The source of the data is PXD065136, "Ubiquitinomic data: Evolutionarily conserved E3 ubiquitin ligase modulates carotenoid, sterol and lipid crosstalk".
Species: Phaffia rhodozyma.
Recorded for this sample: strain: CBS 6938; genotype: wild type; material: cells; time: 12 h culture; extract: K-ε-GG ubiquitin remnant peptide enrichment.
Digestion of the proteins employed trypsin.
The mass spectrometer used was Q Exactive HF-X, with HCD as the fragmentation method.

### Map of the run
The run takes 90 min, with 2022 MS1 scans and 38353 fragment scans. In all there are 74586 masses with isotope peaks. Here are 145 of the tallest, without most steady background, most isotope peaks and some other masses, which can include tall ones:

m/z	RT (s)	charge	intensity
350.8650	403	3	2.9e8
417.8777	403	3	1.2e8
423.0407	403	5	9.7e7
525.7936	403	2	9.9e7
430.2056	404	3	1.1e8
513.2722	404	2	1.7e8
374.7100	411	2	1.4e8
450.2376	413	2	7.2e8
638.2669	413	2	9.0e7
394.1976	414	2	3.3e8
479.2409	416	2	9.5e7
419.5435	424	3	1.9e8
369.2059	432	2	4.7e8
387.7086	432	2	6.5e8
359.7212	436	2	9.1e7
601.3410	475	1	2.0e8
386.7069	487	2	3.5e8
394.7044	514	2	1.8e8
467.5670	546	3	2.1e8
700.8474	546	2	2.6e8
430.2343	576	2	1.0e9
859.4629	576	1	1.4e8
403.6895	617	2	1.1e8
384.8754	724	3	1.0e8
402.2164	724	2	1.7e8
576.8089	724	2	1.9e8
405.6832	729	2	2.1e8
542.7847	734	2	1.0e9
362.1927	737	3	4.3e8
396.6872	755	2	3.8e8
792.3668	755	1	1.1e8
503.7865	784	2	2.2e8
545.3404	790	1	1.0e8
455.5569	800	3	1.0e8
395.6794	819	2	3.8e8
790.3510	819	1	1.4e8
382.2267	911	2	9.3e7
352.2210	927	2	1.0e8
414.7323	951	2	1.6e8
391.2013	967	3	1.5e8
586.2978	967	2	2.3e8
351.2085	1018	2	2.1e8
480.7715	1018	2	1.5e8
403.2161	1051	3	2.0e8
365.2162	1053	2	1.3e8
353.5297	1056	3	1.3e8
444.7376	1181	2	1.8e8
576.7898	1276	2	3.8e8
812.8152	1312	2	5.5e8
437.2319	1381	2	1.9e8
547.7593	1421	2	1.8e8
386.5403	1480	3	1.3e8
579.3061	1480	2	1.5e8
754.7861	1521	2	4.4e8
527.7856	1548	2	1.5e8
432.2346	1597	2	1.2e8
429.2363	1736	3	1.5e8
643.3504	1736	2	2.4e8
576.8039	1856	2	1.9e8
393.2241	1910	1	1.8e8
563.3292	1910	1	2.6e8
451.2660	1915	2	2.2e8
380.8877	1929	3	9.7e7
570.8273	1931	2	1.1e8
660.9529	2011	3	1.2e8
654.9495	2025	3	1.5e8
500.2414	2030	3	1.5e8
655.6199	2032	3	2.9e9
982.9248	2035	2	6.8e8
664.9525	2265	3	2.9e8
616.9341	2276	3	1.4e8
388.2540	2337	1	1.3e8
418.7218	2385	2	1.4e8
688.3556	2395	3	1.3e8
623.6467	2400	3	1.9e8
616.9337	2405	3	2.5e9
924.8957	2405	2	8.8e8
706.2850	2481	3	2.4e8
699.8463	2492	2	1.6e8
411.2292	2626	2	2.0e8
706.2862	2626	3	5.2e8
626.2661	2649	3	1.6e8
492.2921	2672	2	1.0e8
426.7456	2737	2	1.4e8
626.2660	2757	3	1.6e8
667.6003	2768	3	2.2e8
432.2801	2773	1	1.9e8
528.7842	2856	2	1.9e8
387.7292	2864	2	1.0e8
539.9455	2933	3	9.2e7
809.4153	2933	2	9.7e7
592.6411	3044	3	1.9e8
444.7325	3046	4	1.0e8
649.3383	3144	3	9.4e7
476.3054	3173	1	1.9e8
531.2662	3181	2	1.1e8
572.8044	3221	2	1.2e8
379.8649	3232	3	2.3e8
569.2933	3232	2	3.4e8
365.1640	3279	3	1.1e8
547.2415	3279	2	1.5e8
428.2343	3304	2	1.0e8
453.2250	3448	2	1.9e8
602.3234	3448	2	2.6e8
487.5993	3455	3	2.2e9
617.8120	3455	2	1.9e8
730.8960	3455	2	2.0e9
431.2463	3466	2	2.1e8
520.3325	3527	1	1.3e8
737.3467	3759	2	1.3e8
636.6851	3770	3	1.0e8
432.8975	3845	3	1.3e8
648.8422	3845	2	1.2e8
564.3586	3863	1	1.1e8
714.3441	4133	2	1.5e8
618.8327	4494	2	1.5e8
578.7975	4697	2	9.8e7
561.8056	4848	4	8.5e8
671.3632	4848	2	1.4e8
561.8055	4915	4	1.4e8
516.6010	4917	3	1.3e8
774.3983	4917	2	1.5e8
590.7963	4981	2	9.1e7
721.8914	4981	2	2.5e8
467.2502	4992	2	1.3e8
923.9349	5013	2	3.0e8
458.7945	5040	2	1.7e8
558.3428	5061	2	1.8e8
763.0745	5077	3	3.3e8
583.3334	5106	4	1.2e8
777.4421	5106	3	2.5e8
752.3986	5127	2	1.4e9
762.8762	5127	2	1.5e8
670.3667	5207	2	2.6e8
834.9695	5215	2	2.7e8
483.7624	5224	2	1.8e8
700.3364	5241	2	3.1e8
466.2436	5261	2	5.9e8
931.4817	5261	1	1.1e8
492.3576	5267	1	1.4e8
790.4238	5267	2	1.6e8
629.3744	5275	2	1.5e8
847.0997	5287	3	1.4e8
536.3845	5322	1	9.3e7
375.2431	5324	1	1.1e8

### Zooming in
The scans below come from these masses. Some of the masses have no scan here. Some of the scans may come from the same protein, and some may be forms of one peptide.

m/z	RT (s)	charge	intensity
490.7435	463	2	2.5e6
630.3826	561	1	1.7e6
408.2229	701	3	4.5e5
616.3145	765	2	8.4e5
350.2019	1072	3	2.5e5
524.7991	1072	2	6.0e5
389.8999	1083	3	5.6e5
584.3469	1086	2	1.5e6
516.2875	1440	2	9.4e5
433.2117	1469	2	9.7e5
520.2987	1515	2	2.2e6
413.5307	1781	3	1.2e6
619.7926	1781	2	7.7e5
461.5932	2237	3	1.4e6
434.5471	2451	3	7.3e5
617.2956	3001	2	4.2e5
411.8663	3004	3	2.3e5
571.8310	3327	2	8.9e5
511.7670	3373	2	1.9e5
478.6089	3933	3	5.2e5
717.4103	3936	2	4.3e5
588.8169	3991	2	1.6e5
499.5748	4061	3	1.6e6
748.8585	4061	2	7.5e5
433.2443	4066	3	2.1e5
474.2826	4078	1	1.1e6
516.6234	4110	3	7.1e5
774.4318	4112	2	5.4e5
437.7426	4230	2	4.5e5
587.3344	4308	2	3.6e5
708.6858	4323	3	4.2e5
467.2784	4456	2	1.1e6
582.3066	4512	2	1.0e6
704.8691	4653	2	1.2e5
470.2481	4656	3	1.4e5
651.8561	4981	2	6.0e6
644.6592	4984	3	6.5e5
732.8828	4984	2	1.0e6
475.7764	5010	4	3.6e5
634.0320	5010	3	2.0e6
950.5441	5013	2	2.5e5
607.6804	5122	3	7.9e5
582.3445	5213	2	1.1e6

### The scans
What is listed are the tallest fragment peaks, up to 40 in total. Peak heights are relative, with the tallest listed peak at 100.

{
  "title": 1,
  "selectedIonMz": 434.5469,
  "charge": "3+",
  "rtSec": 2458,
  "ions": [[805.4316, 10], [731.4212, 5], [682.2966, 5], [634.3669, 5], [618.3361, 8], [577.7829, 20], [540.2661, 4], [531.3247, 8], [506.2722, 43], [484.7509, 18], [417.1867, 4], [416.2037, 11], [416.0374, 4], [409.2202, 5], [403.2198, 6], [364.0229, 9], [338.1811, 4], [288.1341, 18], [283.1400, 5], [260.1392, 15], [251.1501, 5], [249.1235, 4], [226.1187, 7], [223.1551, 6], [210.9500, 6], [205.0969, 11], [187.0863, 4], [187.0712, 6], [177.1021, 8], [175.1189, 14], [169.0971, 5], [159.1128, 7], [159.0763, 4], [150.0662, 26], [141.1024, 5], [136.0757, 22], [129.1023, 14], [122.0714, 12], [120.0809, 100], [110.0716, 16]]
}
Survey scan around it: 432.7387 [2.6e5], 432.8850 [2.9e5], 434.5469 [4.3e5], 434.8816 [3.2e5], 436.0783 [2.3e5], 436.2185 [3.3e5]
Ions assigned: 120.0809 imm. F | 136.0757 imm. Y | 159.0763 internal-GE-CO | 175.1189 y1 | 177.1021 a2 | 187.0712 internal-GE | 187.0863 b2-H2O | 205.0969 b2 | 403.2198 y7^2 | 409.2202 y3 | 484.7509 y8^2 | 506.2722 y4 | 540.2661 y9-H2O^2 | 577.7829 y10^2 | 634.3669 y5 | 805.4316 y7
Call: FGEYGNKPSFR
Match confidence: high, 99%
Source protein: 28 kDa ribonucleoprotein (A0A0F7SR41, Phaffia rhodozyma)

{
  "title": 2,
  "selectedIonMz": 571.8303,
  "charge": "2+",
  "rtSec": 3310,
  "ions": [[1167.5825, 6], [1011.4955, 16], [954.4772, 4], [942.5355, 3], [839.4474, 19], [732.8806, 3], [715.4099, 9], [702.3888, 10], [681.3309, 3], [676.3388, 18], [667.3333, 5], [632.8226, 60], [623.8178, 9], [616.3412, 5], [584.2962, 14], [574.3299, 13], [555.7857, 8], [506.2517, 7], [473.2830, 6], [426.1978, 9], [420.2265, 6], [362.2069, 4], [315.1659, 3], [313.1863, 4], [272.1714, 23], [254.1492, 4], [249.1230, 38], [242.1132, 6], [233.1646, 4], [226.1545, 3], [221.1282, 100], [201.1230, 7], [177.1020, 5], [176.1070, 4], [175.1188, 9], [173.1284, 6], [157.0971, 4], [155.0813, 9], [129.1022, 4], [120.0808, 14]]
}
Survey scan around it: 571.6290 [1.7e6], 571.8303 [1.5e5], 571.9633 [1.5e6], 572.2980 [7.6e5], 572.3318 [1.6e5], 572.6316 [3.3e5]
Ions assigned: 173.1284 a2 | 175.1188 y1 | 201.1230 b2 | 315.1659 b3 | 616.3412 y6 | 715.4099 y7 | 942.5355 y9
Call: VTNIVEAAAVR
Match confidence: fairly high, 90%
Source protein: 40S ribosomal protein S26 (A0A0F7SNC7, Phaffia rhodozyma)
Likely co-fragmented peptide: TFLSPGVGDHQTGLQR [z=3] - 249.1230 b2 | 362.2069 b3 | 473.2830 y4 | 574.3299 y5 | 702.3888 y6 | 839.4474 y7 | 954.4772 y8 | 1011.4955 y9 | 1167.5825 y11

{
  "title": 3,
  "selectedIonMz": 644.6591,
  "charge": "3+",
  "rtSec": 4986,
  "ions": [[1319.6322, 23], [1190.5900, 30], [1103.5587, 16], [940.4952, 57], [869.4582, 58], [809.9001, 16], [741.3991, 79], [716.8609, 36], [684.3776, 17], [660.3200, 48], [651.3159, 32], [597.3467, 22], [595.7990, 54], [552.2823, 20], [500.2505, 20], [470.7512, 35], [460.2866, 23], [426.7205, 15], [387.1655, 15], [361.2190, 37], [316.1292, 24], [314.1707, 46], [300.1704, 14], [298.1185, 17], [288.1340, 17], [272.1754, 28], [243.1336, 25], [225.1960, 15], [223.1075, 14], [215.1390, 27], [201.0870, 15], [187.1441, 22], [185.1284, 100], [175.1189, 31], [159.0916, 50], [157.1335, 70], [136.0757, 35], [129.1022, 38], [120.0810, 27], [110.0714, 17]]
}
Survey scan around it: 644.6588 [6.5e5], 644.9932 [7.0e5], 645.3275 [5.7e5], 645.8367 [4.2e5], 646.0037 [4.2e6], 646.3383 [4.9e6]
Ions assigned: 110.0714 imm. H | 136.0757 imm. Y | 157.1335 a2 | 159.0916 imm. W | 175.1189 y1 | 185.1284 b2 | 201.0870 internal-AE | 215.1390 internal-LE-CO | 243.1336 internal-LE | 272.1754 internal-WL-CO | 288.1340 internal-EW-CO | 298.1185 internal-EW-H2O | 300.1704 internal-WL | 314.1707 b3 | 316.1292 internal-EW | 361.2190 y3 | 387.1655 internal-AEW | 426.7205 y8-NH3^2 | 460.2866 y4 | 470.7512 y9^2 | 500.2505 b4 | 552.2823 y10^2 | 595.7990 y11^2 | 597.3467 y5 | 651.3159 y12-H2O^2 | 660.3200 y12^2 | 684.3776 y6 | 716.8609 y13^2 | 741.3991 y7 | 809.9001 y14^2 | 869.4582 y8 | 940.4952 y9 | 1103.5587 y10 | 1190.5900 y11 | 1319.6322 y12
Call: LAEWLESYAQGSHVSVR
Match confidence: high, 99%
Source protein: 28 kDa ribonucleoprotein (A0A0F7SR41, Phaffia rhodozyma)

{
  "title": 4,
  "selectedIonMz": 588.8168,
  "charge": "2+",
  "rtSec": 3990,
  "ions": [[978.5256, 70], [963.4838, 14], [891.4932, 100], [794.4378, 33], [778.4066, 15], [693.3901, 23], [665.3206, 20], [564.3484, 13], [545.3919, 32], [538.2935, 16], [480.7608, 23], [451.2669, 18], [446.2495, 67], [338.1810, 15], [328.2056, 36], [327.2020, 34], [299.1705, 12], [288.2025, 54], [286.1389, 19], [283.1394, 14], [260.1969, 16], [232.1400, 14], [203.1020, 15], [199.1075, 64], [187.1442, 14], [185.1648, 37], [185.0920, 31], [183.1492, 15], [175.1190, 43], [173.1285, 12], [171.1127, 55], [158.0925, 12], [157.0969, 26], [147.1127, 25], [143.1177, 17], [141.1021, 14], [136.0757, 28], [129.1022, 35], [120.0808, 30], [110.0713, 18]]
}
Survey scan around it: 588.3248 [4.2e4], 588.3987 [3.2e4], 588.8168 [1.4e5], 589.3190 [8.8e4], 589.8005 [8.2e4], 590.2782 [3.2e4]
Ions assigned: 136.0757 imm. Y | 157.0969 internal-PS-CO | 158.0925 y1-NH3 | 171.1127 a2 | 175.1190 y1 | 185.0920 internal-PS | 199.1075 b2 | 286.1389 b3 | 338.1810 y2 | 446.2495 y7^2 | 451.2669 y3 | 480.7608 y8-H2O^2 | 538.2935 y9^2 | 564.3484 y4 | 693.3901 y5 | 794.4378 y6 | 891.4932 y7 | 978.5256 y8
Call: TPSPTEILYR
Match confidence: high, 99%
Source protein: Ribonucleases P/MRP protein subunit (A0A0F7SV89, Phaffia rhodozyma)

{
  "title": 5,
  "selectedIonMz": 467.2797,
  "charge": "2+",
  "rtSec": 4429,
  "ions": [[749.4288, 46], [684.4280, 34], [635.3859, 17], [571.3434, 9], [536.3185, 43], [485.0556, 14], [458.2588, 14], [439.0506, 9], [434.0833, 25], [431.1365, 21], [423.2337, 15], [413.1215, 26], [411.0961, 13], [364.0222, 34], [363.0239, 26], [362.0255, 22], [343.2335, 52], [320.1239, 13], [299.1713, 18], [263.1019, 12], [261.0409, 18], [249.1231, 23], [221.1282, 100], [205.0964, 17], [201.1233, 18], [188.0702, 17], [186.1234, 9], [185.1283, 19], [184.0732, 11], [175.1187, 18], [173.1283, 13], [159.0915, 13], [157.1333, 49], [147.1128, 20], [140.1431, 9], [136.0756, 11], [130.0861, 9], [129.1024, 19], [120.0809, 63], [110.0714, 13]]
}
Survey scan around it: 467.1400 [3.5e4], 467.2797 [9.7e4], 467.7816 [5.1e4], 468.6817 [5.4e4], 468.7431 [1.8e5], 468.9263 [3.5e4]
Ions assigned: 120.0809 imm. F | 157.1333 a2 | 175.1187 y1 | 185.1283 b2 | 299.1713 b3 | 423.2337 y3 | 536.3185 y4 | 635.3859 y5 | 749.4288 y6
Call: ALNVLFTR
Match confidence: high, 99%
Source protein: sterol 22-desaturase (CYP61, K4MMI7, Phaffia rhodozyma)
Likely co-fragmented peptide: TFLIDPVK [z=2] - 147.1128 y1 | 249.1231 b2 | 343.2335 y3 | 458.2588 y4 | 571.3434 y5 | 684.4280 y6

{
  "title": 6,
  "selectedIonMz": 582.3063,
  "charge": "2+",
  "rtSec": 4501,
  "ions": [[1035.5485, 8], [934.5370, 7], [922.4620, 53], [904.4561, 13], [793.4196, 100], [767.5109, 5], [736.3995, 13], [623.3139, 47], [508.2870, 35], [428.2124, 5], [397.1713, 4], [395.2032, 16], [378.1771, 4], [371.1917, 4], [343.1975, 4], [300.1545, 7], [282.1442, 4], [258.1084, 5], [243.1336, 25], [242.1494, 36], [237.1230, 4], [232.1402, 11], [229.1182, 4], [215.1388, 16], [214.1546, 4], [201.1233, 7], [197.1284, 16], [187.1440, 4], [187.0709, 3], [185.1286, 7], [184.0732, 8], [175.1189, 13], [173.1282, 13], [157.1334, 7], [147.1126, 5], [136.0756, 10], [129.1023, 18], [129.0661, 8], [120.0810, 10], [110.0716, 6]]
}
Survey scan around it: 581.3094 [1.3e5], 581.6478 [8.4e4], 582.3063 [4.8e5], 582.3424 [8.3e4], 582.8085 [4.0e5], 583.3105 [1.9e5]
Ions assigned: 129.0661 b2 | 136.0756 imm. Y | 157.1334 internal-AL-CO | 175.1189 y1 | 185.1286 internal-AL | 187.0709 internal-EG | 201.1233 internal-ID-CO | 214.1546 a3 | 215.1388 internal-LE-CO | 229.1182 internal-ID | 232.1402 y2 | 242.1494 b3 | 243.1336 internal-LE | 282.1442 internal-LEG-H2O | 300.1545 internal-LEG | 343.1975 a4 | 371.1917 b4 | 378.1771 y3-NH3 | 395.2032 y3 | 428.2124 b5 | 508.2870 y4 | 623.3139 y5 | 736.3995 y6 | 793.4196 y7 | 904.4561 y8-H2O | 922.4620 y8 | 1035.5485 y9
Call: GALEGIDLYGR
Match confidence: high, 99%
Source protein: 28 kDa ribonucleoprotein (A0A0F7SR41, Phaffia rhodozyma)

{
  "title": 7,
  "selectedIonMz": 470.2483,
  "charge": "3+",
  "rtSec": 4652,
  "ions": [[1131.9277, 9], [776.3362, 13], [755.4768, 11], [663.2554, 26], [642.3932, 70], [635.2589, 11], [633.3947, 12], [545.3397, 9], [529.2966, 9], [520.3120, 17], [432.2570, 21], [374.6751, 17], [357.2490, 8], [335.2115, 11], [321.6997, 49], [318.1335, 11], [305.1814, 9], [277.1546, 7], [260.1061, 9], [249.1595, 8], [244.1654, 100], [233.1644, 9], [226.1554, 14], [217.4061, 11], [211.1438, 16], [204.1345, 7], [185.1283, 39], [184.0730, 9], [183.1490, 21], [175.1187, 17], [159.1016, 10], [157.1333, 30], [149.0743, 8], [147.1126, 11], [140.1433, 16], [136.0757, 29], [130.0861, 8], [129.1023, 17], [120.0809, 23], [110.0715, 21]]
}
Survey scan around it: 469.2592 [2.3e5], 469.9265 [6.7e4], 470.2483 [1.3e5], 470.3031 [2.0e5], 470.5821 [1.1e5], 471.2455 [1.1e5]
Ions assigned: 110.0715 imm. H | 129.1023 y1-H2O | 130.0861 y1-NH3 | 136.0757 imm. Y | 147.1126 y1 | 226.1554 y2-H2O | 244.1654 y2 | 357.2490 y3 | 520.3120 y4 | 633.3947 y5 | 635.2589 a6 | 663.2554 b6 | 776.3362 b7
Call: SSMHGYILYLPK
Match confidence: high, 99%
Source protein: Ribonucleases P/MRP protein subunit (A0A0F7SV89, Phaffia rhodozyma)
Likely co-fragmented peptide: AILPIISGR [z=2] - 175.1187 y1 | 185.1283 b2 | 432.2570 y4 | 545.3397 y5 | 642.3932 y6 | 755.4768 y7

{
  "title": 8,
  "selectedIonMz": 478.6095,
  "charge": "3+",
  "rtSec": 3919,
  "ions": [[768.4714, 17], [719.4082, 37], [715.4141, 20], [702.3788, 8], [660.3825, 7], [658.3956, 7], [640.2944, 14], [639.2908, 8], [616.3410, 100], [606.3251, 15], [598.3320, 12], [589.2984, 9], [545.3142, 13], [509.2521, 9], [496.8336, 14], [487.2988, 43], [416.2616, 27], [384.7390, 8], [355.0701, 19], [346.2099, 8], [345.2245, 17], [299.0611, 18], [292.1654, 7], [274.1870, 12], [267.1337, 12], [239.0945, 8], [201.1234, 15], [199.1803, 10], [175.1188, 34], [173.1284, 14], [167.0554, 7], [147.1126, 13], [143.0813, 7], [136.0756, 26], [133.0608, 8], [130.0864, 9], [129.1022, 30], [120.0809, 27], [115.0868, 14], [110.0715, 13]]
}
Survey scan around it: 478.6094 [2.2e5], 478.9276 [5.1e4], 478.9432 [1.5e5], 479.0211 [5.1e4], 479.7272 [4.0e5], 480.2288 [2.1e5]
Compared with scan 2, the neutral mass is about 291.16 Da heavier. Recurring here: scan 2's y1, y6 and y7. Moved by the same mass: scan 2's b3 to 606.3251 (b5 here).
Ions assigned: 115.0868 internal-AA-CO | 136.0756 imm. Y | 143.0813 internal-AA | 173.1284 internal-VT-CO | 175.1188 y1 | 201.1234 internal-VT | 274.1870 y2 | 292.1654 b2 | 345.2245 y3 | 416.2616 y4 | 487.2988 y5 | 589.2984 b5-NH3 | 598.3320 y6-H2O | 606.3251 b5 | 616.3410 y6 | 702.3788 b6-NH3 | 715.4141 y7 | 719.4082 b6
Call: YKVTNIVEAAAVR
Match confidence: high, 99%
Source protein: 40S ribosomal protein S26 (A0A0F7SNC7, Phaffia rhodozyma)

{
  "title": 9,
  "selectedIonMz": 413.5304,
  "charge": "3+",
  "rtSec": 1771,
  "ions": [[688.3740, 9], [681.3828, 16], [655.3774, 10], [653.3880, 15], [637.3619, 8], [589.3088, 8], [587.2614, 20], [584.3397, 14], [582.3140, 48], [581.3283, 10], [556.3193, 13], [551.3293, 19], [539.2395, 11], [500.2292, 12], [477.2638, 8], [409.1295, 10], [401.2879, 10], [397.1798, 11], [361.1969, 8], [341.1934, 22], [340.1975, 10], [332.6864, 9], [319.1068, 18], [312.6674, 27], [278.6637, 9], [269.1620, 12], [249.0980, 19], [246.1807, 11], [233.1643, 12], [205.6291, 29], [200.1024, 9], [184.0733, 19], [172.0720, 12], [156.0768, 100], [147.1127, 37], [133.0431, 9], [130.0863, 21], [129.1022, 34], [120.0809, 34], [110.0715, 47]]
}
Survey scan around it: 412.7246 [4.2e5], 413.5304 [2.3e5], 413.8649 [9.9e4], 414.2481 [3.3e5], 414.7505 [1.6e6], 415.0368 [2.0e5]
Ions assigned: 110.0715 imm. H | 133.0431 imm. C(cam) | 156.0768 y1 | 269.1620 y2 | 319.1068 internal-SC(+57.02)A | 340.1975 y3 | 361.1969 b3-H2O | 500.2292 y4 | 539.2395 b4 | 587.2614 y5
Call: IQHC(+57.02)ISC(+57.02)AIH
Match confidence: high, 99%
Source protein: 40S ribosomal protein S26 (A0A0F7SNC7, Phaffia rhodozyma)

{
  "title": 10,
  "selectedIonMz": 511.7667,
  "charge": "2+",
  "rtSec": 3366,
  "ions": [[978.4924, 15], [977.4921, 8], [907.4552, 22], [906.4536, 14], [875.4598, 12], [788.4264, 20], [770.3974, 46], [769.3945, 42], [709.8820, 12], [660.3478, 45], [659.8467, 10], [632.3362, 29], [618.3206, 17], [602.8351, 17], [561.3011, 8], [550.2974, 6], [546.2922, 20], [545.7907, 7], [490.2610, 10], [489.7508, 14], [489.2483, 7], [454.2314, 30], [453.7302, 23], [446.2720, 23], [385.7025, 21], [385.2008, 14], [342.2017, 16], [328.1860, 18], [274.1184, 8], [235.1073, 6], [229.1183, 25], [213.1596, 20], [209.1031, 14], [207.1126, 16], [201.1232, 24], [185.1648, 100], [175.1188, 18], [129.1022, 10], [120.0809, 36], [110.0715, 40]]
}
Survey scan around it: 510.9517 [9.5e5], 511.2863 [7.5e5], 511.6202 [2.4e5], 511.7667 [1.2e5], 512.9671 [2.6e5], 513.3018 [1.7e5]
Ions assigned: 120.0809 imm. F | 175.1188 y1 | 207.1126 a2 | 235.1073 b2 | 274.1184 b3-H2O | 490.2610 y4 | 618.3206 y5 | 788.4264 y7 | 875.4598 y8
Call: FSGIQDLSR
Match confidence: fairly high, 90%
Source protein: 28 kDa ribonucleoprotein (A0A0F7SR41, Phaffia rhodozyma)

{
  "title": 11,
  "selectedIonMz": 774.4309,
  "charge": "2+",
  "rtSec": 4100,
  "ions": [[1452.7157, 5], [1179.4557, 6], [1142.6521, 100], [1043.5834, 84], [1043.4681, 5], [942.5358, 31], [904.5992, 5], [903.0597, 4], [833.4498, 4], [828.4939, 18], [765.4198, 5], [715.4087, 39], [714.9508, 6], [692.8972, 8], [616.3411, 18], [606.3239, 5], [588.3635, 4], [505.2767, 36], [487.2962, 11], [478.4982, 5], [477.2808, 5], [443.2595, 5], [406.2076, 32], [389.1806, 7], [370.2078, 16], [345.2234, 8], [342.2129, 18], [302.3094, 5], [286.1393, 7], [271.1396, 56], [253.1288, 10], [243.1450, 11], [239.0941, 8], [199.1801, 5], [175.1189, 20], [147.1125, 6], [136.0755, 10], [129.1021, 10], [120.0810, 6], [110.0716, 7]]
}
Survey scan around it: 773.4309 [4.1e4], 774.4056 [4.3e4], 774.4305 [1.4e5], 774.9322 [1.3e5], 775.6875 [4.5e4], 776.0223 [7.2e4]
Against scan 8, this peptide measures about 114.04 Da heavier. Shared peaks include scan 8's y1, y3, y5, y6 and y7. Moved by the same mass: scan 8's b2 to 406.2076, b6 to 833.4498.
Ions assigned: 136.0755 imm. Y | 175.1189 y1 | 342.2129 internal-K(+114.04)V | 345.2234 y3 | 389.1806 b2-NH3 | 406.2076 b2 | 443.2595 internal-K(+114.04)VT | 477.2808 a3 | 487.2962 y5 | 505.2767 b3 | 606.3239 b4 | 616.3411 y6 | 692.8972 y12^2 | 715.4087 y7 | 765.4198 prec-H2O^2 | 828.4939 y8 | 833.4498 b6 | 942.5358 y9 | 1043.5834 y10 | 1142.6521 y11
Call: YK(+114.04)VTNIVEAAAVR
Match confidence: high, 99%
Source protein: 40S ribosomal protein S26 (A0A0F7SNC7, Phaffia rhodozyma)

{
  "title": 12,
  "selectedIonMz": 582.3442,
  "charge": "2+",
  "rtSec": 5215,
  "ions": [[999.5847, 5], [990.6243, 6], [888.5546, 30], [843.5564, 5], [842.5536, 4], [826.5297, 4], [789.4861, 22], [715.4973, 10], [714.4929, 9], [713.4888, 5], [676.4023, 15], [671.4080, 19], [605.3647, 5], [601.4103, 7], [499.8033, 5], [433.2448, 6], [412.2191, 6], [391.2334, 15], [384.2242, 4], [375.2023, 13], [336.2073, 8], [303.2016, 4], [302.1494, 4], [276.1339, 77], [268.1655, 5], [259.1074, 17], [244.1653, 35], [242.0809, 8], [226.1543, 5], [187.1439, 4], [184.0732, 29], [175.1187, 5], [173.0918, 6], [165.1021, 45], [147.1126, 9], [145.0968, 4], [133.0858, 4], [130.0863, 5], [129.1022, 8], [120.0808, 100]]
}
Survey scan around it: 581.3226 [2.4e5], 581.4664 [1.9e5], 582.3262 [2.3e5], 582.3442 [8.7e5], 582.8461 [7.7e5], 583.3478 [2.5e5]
Ions assigned: 120.0808 imm. F | 129.1022 y1-H2O | 130.0863 y1-NH3 | 145.0968 internal-AT-CO | 147.1126 y1 | 173.0918 internal-AT | 226.1543 y2-H2O | 244.1653 y2 | 259.1074 b2-NH3 | 276.1339 b2 | 375.2023 b3 | 391.2334 y3 | 433.2448 internal-ATLF | 499.8033 y9-H2O^2 | 605.3647 y5 | 676.4023 y6 | 789.4861 y7 | 888.5546 y8
Call: FQVIATLFPK
Match confidence: high, 99%
Source protein: sterol 22-desaturase (CYP61, K4MMI7, Phaffia rhodozyma)

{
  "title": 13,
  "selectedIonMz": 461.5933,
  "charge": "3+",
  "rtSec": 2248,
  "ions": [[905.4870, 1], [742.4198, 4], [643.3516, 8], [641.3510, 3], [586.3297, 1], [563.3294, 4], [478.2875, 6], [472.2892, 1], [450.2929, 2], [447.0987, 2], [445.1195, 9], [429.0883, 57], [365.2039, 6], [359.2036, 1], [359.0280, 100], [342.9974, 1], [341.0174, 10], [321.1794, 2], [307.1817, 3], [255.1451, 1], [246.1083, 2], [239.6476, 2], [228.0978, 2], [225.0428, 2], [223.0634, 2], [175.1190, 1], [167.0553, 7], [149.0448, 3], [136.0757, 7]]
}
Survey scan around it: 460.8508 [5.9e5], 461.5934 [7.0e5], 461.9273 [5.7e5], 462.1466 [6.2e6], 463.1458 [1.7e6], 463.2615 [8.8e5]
Ions assigned: 136.0757 imm. Y | 175.1190 y1 | 255.1451 y2-NH3 | 359.2036 b3 | 472.2892 b4 | 641.3510 y9^2
Call: TRTIPK(+114.04)HYPR
Match confidence: medium, 65%
Source protein: Ribonucleases P/MRP protein subunit (A0A0F7SV89, Phaffia rhodozyma), if the peptide is right

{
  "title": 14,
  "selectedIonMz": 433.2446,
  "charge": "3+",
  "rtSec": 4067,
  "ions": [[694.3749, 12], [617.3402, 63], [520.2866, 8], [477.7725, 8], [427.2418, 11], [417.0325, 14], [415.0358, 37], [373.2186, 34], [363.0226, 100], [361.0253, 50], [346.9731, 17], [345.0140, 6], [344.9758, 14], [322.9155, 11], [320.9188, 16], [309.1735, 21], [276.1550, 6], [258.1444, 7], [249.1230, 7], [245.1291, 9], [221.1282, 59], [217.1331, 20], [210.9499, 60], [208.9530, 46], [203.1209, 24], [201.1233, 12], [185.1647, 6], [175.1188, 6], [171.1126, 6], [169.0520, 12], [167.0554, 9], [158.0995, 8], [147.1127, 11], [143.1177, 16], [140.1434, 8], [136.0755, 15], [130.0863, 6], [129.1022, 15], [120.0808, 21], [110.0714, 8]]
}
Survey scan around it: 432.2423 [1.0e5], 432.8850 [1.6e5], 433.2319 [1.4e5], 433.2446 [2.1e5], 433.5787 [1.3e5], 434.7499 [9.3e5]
Ions assigned: 110.0714 imm. H | 129.1022 y1-H2O | 130.0863 y1-NH3 | 147.1127 y1 | 203.1209 a2 | 258.1444 y2-H2O | 276.1550 y2 | 309.1735 y5^2 | 427.2418 y7^2 | 477.7725 y8^2 | 617.3402 y5
Call: MVLTHVDLIEK
Match confidence: high, 99%
Source protein: DNA-directed RNA polymerases I, II, and III subunit RPABC5 (A0A0F7SIE7, Phaffia rhodozyma)

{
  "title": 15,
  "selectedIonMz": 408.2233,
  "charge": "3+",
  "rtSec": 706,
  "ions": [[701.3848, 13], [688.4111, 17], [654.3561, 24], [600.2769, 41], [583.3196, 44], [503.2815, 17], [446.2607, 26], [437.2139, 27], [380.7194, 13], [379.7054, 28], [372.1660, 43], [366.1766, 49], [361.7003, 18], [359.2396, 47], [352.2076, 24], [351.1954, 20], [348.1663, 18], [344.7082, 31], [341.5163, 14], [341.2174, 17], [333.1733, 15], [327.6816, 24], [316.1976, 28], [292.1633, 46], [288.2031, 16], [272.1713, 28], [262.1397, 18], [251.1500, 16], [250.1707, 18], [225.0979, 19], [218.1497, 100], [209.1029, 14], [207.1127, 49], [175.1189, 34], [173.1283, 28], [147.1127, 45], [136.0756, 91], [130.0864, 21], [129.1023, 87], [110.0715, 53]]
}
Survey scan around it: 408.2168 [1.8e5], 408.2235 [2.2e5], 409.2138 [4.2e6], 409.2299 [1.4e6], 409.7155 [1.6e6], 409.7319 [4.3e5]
Ions assigned: 110.0715 imm. H | 173.1283 a2 | 175.1189 y1 | 250.1707 y4^2 | 272.1713 y2 | 341.5163 y9^3 | 351.1954 y6^2 | 701.3848 y6
Call: TVHSPSDVKPR
Match confidence: fairly high, 90%
Source protein: Kinase-like protein (A0A0F7SPP0, Phaffia rhodozyma)

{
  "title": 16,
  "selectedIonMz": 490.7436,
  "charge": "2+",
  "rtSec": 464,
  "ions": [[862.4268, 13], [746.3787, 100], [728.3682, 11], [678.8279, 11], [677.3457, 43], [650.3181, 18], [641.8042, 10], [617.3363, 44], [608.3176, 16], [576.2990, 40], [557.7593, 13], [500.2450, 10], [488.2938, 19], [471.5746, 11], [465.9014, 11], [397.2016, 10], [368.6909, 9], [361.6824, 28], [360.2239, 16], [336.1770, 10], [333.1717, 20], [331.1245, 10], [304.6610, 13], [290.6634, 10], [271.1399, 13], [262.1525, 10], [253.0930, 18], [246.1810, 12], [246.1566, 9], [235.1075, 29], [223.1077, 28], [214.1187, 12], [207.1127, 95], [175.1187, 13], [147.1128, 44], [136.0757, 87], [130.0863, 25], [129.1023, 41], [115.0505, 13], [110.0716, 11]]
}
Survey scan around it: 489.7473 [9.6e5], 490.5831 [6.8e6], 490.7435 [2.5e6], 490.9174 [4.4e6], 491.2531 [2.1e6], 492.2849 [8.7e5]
Ions assigned: 129.1023 y1-H2O | 130.0863 y1-NH3 | 147.1128 y1 | 207.1127 a2 | 235.1075 b2 | 333.1717 y3 | 336.1770 y5-H2O^2 | 728.3682 y6-H2O | 746.3787 y6
Call: SFGNK(+114.04)DAK
Match confidence: low, 40%
Source protein: Uncharacterized protein (A0A0F7SXN8, Phaffia rhodozyma), if the peptide is right

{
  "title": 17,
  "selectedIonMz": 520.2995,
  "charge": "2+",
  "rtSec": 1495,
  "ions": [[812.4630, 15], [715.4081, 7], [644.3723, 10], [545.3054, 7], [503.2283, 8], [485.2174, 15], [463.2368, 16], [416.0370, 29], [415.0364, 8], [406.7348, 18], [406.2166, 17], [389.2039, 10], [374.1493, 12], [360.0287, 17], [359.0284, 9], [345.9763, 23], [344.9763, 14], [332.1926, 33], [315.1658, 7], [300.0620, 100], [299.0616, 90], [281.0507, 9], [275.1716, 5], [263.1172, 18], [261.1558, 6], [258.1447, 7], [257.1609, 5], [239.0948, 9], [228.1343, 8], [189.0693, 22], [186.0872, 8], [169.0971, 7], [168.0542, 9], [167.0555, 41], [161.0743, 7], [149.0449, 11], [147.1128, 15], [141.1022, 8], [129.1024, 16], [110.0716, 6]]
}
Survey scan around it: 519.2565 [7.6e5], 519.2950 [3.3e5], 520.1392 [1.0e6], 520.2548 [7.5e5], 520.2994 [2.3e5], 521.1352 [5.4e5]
Ions assigned: 129.1024 y1-H2O | 147.1128 y1 | 228.1343 b2 | 406.7348 y9^2 | 545.3054 y6 | 644.3723 y7 | 715.4081 y8 | 812.4630 y9
Call: INPAVANAAAK
Match confidence: fairly high, 90%
Source protein: 40S ribosomal protein S26 (A0A0F7SNC7, Phaffia rhodozyma)

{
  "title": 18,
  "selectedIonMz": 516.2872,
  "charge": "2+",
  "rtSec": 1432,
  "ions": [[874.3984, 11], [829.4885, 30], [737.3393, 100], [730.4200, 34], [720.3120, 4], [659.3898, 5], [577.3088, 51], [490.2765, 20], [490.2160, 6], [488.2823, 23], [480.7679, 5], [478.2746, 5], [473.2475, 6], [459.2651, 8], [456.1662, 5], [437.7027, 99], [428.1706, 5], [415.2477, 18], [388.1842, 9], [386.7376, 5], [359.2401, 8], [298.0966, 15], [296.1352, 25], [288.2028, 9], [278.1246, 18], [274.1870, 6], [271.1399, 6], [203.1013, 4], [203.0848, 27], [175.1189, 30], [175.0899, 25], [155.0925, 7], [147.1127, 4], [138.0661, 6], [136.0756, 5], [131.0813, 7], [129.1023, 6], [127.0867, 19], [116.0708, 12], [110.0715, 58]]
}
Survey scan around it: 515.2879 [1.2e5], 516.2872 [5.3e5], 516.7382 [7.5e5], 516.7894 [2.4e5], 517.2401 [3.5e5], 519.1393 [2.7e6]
Ions assigned: 175.0899 a2 | 175.1189 y1 | 203.0848 b2 | 288.2028 y2 | 359.2401 y3 | 415.2477 y6^2 | 480.7679 y7^2 | 488.2823 y4 | 730.4200 y5 | 829.4885 y6
Call: AMVK(+114.04)EALR
Match confidence: high, 99%
Source protein: sterol 22-desaturase (CYP61, K4MMI7, Phaffia rhodozyma)

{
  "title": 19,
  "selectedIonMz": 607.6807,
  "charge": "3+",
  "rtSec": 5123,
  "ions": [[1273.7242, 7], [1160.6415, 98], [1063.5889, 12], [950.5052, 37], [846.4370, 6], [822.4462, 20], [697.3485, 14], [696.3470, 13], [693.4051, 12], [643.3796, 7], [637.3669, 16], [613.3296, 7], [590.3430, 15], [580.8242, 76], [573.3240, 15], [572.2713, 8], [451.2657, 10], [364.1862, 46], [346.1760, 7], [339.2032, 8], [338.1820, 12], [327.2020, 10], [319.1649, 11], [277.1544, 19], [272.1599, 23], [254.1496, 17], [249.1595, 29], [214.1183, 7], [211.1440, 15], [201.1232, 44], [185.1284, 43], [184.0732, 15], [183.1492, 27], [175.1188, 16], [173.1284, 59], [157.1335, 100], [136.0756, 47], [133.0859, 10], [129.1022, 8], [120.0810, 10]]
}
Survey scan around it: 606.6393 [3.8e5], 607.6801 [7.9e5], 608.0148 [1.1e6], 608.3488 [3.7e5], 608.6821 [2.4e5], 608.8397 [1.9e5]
Ions assigned: 136.0756 imm. Y | 157.1335 a2 | 173.1284 internal-LS-CO | 175.1188 y1 | 183.1492 internal-LP-CO | 185.1284 b2 | 201.1232 internal-LS | 211.1440 internal-LP | 249.1595 internal-IY-CO | 254.1496 b3-H2O | 272.1599 b3 | 277.1544 internal-IY | 338.1820 y2 | 339.2032 internal-PIQ | 346.1760 internal-SIY-H2O | 364.1862 internal-SIY | 451.2657 y3 | 580.8242 y8^2 | 613.3296 internal-IQEK(+114.04) | 637.3669 y9^2 | 643.3796 b6-H2O | 693.4051 y4 | 822.4462 y5 | 950.5052 y6 | 1063.5889 y7 | 1160.6415 y8 | 1273.7242 y9
Call: ALSIYLPIQEK(+114.04)IYR
Match confidence: high, 99%
Source protein: sterol 22-desaturase (CYP61, K4MMI7, Phaffia rhodozyma)

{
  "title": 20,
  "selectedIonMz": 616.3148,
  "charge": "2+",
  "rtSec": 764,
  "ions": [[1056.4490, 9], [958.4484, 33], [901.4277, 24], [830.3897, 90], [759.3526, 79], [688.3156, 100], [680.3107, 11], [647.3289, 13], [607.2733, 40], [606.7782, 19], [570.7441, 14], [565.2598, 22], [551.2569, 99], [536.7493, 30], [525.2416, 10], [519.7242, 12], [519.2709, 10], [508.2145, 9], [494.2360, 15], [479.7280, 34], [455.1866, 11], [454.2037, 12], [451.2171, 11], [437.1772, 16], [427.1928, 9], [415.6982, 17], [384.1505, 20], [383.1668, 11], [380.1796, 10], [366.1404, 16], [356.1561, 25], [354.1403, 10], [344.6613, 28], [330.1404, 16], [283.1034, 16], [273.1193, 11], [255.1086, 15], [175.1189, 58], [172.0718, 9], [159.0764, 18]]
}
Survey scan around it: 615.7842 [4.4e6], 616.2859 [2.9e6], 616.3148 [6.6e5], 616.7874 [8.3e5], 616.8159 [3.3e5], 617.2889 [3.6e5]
Ions assigned: 175.1189 y1 | 519.2709 y4 | 647.3289 y5
Call: AAAEK(+114.04)QAIC(+57.02)R
Match confidence: fairly high, 90%
Source protein: Late Golgi protein sorting complex, subunit Vps53 (A0A0F7SHE0, Phaffia rhodozyma)
Likely co-fragmented peptide: TGNGAAAHGGFDR [z=2] - 159.0764 b2 | 273.1193 b3 | 330.1404 b4 | 494.2360 y4 | 551.2569 y5 | 680.3107 b8 | 688.3156 y6 | 759.3526 y7 | 830.3897 y8 | 901.4277 y9 | 958.4484 y10 | 1056.4490 b12

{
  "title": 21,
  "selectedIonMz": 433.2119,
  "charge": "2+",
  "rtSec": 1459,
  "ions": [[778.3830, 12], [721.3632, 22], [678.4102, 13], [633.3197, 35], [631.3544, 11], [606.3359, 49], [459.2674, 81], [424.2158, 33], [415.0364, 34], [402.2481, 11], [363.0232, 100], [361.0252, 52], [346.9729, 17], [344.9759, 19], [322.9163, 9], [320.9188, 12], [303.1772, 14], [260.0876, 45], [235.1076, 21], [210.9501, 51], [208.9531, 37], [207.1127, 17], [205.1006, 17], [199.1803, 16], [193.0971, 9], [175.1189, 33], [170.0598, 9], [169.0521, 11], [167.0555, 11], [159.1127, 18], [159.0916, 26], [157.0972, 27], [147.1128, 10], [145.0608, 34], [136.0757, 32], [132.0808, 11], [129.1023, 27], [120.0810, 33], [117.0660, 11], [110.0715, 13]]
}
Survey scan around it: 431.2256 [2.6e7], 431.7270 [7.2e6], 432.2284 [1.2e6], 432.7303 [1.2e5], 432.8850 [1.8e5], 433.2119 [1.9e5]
Ions assigned: 117.0660 a2 | 120.0810 imm. F | 145.0608 b2 | 175.1189 y1 | 260.0876 b3 | 303.1772 y2 | 402.2481 y3 | 459.2674 y4 | 606.3359 y5 | 721.3632 y6 | 778.3830 y7
Call: SGDFGVQR
Match confidence: high, 99%
Source protein: 28 kDa ribonucleoprotein (A0A0F7SR41, Phaffia rhodozyma)

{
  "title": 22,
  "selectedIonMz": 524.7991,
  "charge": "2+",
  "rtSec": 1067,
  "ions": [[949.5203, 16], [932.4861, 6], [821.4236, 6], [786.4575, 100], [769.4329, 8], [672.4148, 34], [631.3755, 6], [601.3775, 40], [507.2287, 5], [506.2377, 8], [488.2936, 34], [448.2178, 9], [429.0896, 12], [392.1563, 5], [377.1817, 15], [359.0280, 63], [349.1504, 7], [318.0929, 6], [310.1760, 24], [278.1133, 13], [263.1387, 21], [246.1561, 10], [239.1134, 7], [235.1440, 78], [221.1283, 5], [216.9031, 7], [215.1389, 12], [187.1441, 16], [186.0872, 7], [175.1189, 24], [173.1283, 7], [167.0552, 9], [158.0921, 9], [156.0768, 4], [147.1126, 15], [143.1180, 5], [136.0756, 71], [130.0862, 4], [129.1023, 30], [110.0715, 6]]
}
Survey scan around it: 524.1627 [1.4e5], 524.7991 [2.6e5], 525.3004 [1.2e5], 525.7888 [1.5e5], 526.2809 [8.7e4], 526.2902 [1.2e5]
Ions assigned: 136.0756 imm. Y | 158.0921 y1-NH3 | 175.1189 y1 | 186.0872 internal-NA | 235.1440 a2 | 246.1561 y2 | 263.1387 b2 | 278.1133 internal-YN | 349.1504 internal-YNA | 377.1817 b3 | 448.2178 b4 | 488.2936 y3 | 601.3775 y4 | 672.4148 y5 | 769.4329 y6-NH3 | 786.4575 y6 | 932.4861 y7-NH3 | 949.5203 y7
Call: VYNAIK(+114.04)AR
Match confidence: high, 99%
Source protein: sterol 22-desaturase (CYP61, K4MMI7, Phaffia rhodozyma)

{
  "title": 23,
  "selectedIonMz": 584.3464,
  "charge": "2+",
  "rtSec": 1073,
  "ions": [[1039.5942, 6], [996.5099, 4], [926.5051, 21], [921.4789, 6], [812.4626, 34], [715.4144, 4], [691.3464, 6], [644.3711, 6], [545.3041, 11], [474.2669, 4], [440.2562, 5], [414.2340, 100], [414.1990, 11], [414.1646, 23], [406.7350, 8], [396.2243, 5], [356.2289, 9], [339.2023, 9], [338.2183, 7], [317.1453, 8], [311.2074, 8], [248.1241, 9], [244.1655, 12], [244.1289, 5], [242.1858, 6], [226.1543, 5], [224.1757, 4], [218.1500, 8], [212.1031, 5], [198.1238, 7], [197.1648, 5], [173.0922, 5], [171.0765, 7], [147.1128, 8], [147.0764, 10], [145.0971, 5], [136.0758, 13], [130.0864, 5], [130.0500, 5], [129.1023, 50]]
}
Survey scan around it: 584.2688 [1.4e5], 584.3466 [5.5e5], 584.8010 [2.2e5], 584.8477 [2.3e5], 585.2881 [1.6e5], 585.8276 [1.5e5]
Against scan 17, the neutral mass is about 128.09 Da heavier. Shared peaks include scan 17's y1, y6, y7, y8, y9 and y9^2. Shifted by that mass: that scan's b2 to 356.2289 (b3 here).
Ions assigned: 129.1023 y1-H2O | 130.0864 y1-NH3 | 147.1128 y1 | 218.1500 y2 | 224.1757 b2-H2O | 242.1858 b2 | 338.2183 b3-H2O | 339.2023 b3-NH3 | 356.2289 b3 | 396.2243 b8-NH3^2 | 406.7350 y9^2 | 440.2562 b9^2 | 474.2669 y5 | 545.3041 y6 | 644.3711 y7 | 715.4144 y8 | 812.4626 y9 | 926.5051 y10 | 1039.5942 y11
Call: KINPAVANAAAK
Match confidence: high, 99%
Source protein: 40S ribosomal protein S26 (A0A0F7SNC7, Phaffia rhodozyma)

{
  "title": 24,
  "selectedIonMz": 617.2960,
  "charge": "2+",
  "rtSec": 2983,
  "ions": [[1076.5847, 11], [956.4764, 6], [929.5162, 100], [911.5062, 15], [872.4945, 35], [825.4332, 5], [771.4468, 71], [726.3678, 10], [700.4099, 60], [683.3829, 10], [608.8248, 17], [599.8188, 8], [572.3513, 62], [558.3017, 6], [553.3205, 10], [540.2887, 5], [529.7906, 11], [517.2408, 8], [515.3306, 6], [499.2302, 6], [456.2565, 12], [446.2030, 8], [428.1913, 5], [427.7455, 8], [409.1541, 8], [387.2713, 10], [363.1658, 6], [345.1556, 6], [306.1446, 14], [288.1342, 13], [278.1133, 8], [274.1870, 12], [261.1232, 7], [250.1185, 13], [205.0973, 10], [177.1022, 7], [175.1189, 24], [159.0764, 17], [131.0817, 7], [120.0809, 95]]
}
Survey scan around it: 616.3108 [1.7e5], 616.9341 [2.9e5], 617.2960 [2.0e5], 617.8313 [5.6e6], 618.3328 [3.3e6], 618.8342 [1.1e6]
Ions assigned: 250.1185 a2 | 278.1133 b2 | 409.1541 b3 | 540.2887 y6 | 726.3678 y7 | 825.4332 y8 | 956.4764 y9
Call: NYMVWGAGAHK
Match confidence: fairly high, 90%
Source protein: sterol 22-desaturase (CYP61, K4MMI7, Phaffia rhodozyma)
Likely co-fragmented peptide: TGFGTAQGQLVR [z=2] - 159.0764 b2 | 175.1189 y1 | 274.1870 y2 | 306.1446 b3 | 363.1658 b4 | 387.2713 y3 | 515.3306 y4 | 572.3513 y5 | 700.4099 y6 | 771.4468 y7 | 872.4945 y8 | 929.5162 y9 | 1076.5847 y10

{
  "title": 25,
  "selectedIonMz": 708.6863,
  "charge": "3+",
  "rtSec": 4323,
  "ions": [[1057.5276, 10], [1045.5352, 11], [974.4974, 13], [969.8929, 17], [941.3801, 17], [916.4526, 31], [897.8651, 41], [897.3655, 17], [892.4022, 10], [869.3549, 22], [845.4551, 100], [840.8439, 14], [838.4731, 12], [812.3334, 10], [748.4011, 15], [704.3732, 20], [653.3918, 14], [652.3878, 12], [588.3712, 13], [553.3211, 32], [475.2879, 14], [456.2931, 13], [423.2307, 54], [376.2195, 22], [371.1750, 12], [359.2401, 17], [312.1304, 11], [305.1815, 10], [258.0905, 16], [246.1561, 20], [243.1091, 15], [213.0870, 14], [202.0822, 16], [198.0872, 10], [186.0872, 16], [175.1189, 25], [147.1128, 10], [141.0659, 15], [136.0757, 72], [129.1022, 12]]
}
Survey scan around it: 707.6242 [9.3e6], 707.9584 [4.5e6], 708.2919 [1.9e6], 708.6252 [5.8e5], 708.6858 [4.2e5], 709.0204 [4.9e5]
Ions assigned: 129.1022 y1-H2O | 136.0757 imm. Y | 147.1128 y1 | 202.0822 internal-NS | 213.0870 internal-PD | 258.0905 internal-PC(+57.02) | 305.1815 y3 | 371.1750 internal-PC(+57.02)L | 376.2195 y4 | 423.2307 y8^2 | 475.2879 y5 | 588.3712 y6 | 704.3732 b5 | 748.4011 y7 | 845.4551 y8 | 916.4526 b7 | 974.4974 y9 | 1045.5352 y10
Call: K(+114.04)IFNSPDYAEPC(+57.02)LVASAK
Match confidence: high, 99%
Source protein: sterol 22-desaturase (CYP61, K4MMI7, Phaffia rhodozyma)

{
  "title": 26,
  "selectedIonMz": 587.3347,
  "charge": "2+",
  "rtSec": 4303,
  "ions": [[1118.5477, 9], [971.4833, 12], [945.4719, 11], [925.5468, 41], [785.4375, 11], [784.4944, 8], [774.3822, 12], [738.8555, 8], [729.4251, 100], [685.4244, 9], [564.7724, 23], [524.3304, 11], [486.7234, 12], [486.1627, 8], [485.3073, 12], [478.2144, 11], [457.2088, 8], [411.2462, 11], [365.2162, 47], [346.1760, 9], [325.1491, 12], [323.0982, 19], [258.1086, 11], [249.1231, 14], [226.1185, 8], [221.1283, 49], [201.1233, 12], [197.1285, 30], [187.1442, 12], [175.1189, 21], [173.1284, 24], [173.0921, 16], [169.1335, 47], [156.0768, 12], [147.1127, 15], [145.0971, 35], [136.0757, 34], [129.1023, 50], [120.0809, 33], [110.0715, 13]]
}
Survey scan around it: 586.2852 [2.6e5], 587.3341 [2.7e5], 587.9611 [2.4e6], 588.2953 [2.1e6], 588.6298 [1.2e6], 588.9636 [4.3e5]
Ions assigned: 120.0809 imm. F | 175.1189 y1 | 221.1283 a2 | 249.1231 b2 | 346.1760 b3 | 365.2162 y7^2 | 729.4251 y7 | 925.5468 y9
Call: TFPVPASSVIR
Match confidence: low, 60%
Source protein: RNA polymerase II transcription elongation factor Elongin/SIII, subunit elongin A (A0A0F7SHE4, Phaffia rhodozyma), if the peptide is right

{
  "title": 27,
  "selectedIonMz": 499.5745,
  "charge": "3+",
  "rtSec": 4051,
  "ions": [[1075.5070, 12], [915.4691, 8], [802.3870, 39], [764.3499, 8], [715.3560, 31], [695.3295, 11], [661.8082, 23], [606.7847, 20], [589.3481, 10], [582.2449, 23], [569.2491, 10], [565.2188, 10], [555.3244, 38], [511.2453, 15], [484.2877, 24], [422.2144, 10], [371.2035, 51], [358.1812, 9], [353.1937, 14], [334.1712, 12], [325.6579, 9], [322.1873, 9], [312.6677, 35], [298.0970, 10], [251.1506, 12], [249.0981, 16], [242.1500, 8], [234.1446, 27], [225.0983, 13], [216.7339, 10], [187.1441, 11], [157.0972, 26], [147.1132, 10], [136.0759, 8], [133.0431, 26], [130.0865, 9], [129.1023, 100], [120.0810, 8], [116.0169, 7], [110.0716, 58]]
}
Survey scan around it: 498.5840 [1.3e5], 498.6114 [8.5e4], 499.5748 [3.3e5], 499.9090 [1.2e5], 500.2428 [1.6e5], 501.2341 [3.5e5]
Ions assigned: 110.0716 imm. H | 129.1023 a1 | 130.0865 y1-NH3 | 133.0431 imm. C(cam) | 147.1132 y1 | 157.0972 b1 | 225.0983 internal-HS | 234.1446 y2 | 251.1506 internal-IH | 298.0970 internal-HC(+57.02) | 322.1873 internal-AIH | 353.1937 y3-H2O | 358.1812 y6^2 | 371.2035 y3 | 422.2144 b3 | 484.2877 y4 | 555.3244 y5 | 565.2188 b4-NH3 | 582.2449 b4 | 606.7847 y10^2 | 661.8082 y11-H2O^2 | 695.3295 b5 | 715.3560 y6 | 764.3499 b6-H2O | 802.3870 y7 | 915.4691 y8 | 1075.5070 y9
Call: (+43.01)-IQHC(+57.02)ISC(+57.02)AIHSK
Match confidence: fairly high, 90%
Source protein: 40S ribosomal protein S26 (A0A0F7SNC7, Phaffia rhodozyma)

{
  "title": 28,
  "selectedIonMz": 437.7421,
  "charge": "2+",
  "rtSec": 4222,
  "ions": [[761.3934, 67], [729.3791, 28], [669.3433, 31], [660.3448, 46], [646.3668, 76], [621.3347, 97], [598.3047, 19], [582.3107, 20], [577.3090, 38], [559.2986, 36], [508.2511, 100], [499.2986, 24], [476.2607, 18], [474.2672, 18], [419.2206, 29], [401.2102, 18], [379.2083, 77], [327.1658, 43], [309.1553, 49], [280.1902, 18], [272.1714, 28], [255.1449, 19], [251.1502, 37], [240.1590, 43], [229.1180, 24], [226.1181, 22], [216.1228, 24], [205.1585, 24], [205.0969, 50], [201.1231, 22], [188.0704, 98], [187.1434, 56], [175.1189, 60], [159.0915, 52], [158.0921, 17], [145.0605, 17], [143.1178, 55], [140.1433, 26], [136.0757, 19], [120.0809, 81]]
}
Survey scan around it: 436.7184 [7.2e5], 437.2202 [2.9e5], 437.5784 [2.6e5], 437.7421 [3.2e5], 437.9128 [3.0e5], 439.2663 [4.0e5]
Ions assigned: 120.0809 imm. F | 158.0921 y1-NH3 | 175.1189 y1 | 201.1231 a2 | 229.1180 b2 | 255.1449 y2-NH3 | 272.1714 y2 | 499.2986 y4 | 646.3668 y5 | 761.3934 y6
Call: IDFNIPR
Match confidence: high, 99%
Source protein: 28 kDa ribonucleoprotein (A0A0F7SR41, Phaffia rhodozyma)

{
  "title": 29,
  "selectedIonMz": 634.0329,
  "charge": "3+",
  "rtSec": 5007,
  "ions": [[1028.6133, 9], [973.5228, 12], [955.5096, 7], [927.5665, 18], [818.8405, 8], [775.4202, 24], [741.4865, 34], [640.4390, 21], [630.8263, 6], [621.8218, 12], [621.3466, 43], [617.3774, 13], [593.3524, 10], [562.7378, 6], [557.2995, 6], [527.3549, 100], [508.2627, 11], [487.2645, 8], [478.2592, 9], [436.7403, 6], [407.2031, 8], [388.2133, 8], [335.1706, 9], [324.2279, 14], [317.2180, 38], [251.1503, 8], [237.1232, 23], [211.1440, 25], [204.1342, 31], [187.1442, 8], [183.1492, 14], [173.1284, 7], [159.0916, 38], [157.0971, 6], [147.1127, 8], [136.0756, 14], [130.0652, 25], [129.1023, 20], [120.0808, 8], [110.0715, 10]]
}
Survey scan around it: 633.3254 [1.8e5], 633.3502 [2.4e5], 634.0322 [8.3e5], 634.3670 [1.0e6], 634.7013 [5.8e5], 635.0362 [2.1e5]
Ions assigned: 110.0715 imm. H | 129.1023 y1-H2O | 147.1127 y1 | 159.0916 imm. W | 183.1492 internal-LP-CO | 204.1342 y2 | 211.1440 internal-LP | 251.1503 internal-HL | 317.2180 y3 | 324.2279 internal-IPI | 388.2133 b6^2 | 436.7403 b7^2 | 478.2592 b8-H2O^2 | 487.2645 b8^2 | 508.2627 b3 | 527.3549 y5 | 593.3524 a4 | 621.3466 b4 | 621.8218 b10-H2O^2 | 630.8263 b10^2 | 640.4390 y6 | 741.4865 y7 | 775.4202 b6 | 927.5665 y8 | 955.5096 b8-H2O | 973.5228 b8 | 1028.6133 y9
Call: K(+114.04)QHLPGPTWTIPIIGK
Match confidence: high, 99%
Source protein: sterol 22-desaturase (CYP61, K4MMI7, Phaffia rhodozyma)

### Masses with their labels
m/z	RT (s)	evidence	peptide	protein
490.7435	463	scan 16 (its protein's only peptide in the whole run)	SFGNK(+114.04)DAK (only a guess)	Uncharacterized protein (A0A0F7SXN8), if the peptide is right (rests on one peptide)
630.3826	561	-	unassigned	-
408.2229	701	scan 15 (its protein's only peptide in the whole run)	TVHSPSDVKPR	Kinase-like protein (A0A0F7SPP0) (rests on one peptide)
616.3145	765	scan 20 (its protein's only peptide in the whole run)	AAAEK(+114.04)QAIC(+57.02)R	Late Golgi protein sorting complex, subunit Vps53 (A0A0F7SHE0) (rests on one peptide)
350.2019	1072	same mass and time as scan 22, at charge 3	VYNAIK(+114.04)AR	CYP61
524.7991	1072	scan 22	VYNAIK(+114.04)AR	CYP61
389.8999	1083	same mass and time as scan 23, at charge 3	KINPAVANAAAK	40S ribosomal protein S26 (A0A0F7SNC7)
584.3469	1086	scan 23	KINPAVANAAAK	40S ribosomal protein S26 (A0A0F7SNC7)
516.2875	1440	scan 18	AMVK(+114.04)EALR	CYP61
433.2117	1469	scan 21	SGDFGVQR	28 kDa ribonucleoprotein (A0A0F7SR41)
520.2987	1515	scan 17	INPAVANAAAK	40S ribosomal protein S26 (A0A0F7SNC7)
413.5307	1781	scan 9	IQHC(+57.02)ISC(+57.02)AIH	40S ribosomal protein S26 (A0A0F7SNC7)
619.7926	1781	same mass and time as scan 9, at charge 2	IQHC(+57.02)ISC(+57.02)AIH	40S ribosomal protein S26 (A0A0F7SNC7)
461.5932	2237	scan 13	TRTIPK(+114.04)HYPR (uncertain)	Ribonucleases P/MRP protein subunit (A0A0F7SV89), if the peptide is right
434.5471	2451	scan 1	FGEYGNKPSFR	28 kDa ribonucleoprotein (A0A0F7SR41)
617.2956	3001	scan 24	NYMVWGAGAHK	CYP61
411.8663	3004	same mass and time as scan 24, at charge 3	NYMVWGAGAHK	CYP61
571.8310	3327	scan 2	VTNIVEAAAVR	40S ribosomal protein S26 (A0A0F7SNC7)
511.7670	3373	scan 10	FSGIQDLSR	28 kDa ribonucleoprotein (A0A0F7SR41)
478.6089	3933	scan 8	YKVTNIVEAAAVR	40S ribosomal protein S26 (A0A0F7SNC7)
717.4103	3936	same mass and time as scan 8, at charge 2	YKVTNIVEAAAVR	40S ribosomal protein S26 (A0A0F7SNC7)
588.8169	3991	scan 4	TPSPTEILYR	Ribonucleases P/MRP protein subunit (A0A0F7SV89)
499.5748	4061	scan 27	(+43.01)-IQHC(+57.02)ISC(+57.02)AIHSK	40S ribosomal protein S26 (A0A0F7SNC7)
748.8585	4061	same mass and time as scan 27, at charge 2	(+43.01)-IQHC(+57.02)ISC(+57.02)AIHSK	40S ribosomal protein S26 (A0A0F7SNC7)
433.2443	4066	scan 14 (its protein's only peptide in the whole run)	MVLTHVDLIEK	DNA-directed RNA polymerases I, II, and III subunit RPABC5 (A0A0F7SIE7) (rests on one peptide)
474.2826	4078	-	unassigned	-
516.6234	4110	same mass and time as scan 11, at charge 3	YK(+114.04)VTNIVEAAAVR	40S ribosomal protein S26 (A0A0F7SNC7)
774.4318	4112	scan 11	YK(+114.04)VTNIVEAAAVR	40S ribosomal protein S26 (A0A0F7SNC7)
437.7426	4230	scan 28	IDFNIPR	28 kDa ribonucleoprotein (A0A0F7SR41)
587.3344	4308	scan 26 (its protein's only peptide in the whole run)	TFPVPASSVIR (uncertain)	RNA polymerase II transcription elongation factor Elongin/SIII, subunit elongin A (A0A0F7SHE4), if the peptide is right (rests on one peptide)
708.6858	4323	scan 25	K(+114.04)IFNSPDYAEPC(+57.02)LVASAK	CYP61
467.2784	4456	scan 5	ALNVLFTR	CYP61
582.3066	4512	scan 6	GALEGIDLYGR	28 kDa ribonucleoprotein (A0A0F7SR41)
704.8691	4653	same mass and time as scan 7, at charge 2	SSMHGYILYLPK	Ribonucleases P/MRP protein subunit (A0A0F7SV89)
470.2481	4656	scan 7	SSMHGYILYLPK	Ribonucleases P/MRP protein subunit (A0A0F7SV89)
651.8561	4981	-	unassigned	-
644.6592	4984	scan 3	LAEWLESYAQGSHVSVR	28 kDa ribonucleoprotein (A0A0F7SR41)
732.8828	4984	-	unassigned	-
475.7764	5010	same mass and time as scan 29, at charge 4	K(+114.04)QHLPGPTWTIPIIGK	CYP61
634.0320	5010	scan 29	K(+114.04)QHLPGPTWTIPIIGK	CYP61
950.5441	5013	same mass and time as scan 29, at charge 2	K(+114.04)QHLPGPTWTIPIIGK	CYP61
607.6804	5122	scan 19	ALSIYLPIQEK(+114.04)IYR	CYP61
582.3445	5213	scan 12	FQVIATLFPK	CYP61

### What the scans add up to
- Scans 1, 3, 6, 10, 21 and 28: 6 peptides of 28 kDa ribonucleoprotein (A0A0F7SR41, Phaffia rhodozyma). These scans cover residues 44-54, 127-137, 164-172, 175-191, 232-238 and 266-273 of its 331 residues.
- Scans 2, 8, 9, 11, 17, 23 and 27: 6 peptides of 40S ribosomal protein S26 (A0A0F7SNC7, Phaffia rhodozyma). These scans cover residues 73-85, 105-116 and 147-158 of its 158 residues.
- Scans 4 and 7: 2 peptides of Ribonucleases P/MRP protein subunit (A0A0F7SV89, Phaffia rhodozyma). These scans cover residues 528-539 and 674-683 of its 869 residues. Scan 13 may belong here too.
- Scans 5, 12, 18, 19, 22, 24, 25 and 29: 8 peptides of sterol 22-desaturase (CYP61, K4MMI7, Phaffia rhodozyma). These scans cover residues 59-74, 116-133, 155-162, 164-177, 248-255, 382-389, 457-467 and 502-511 of its 526 residues.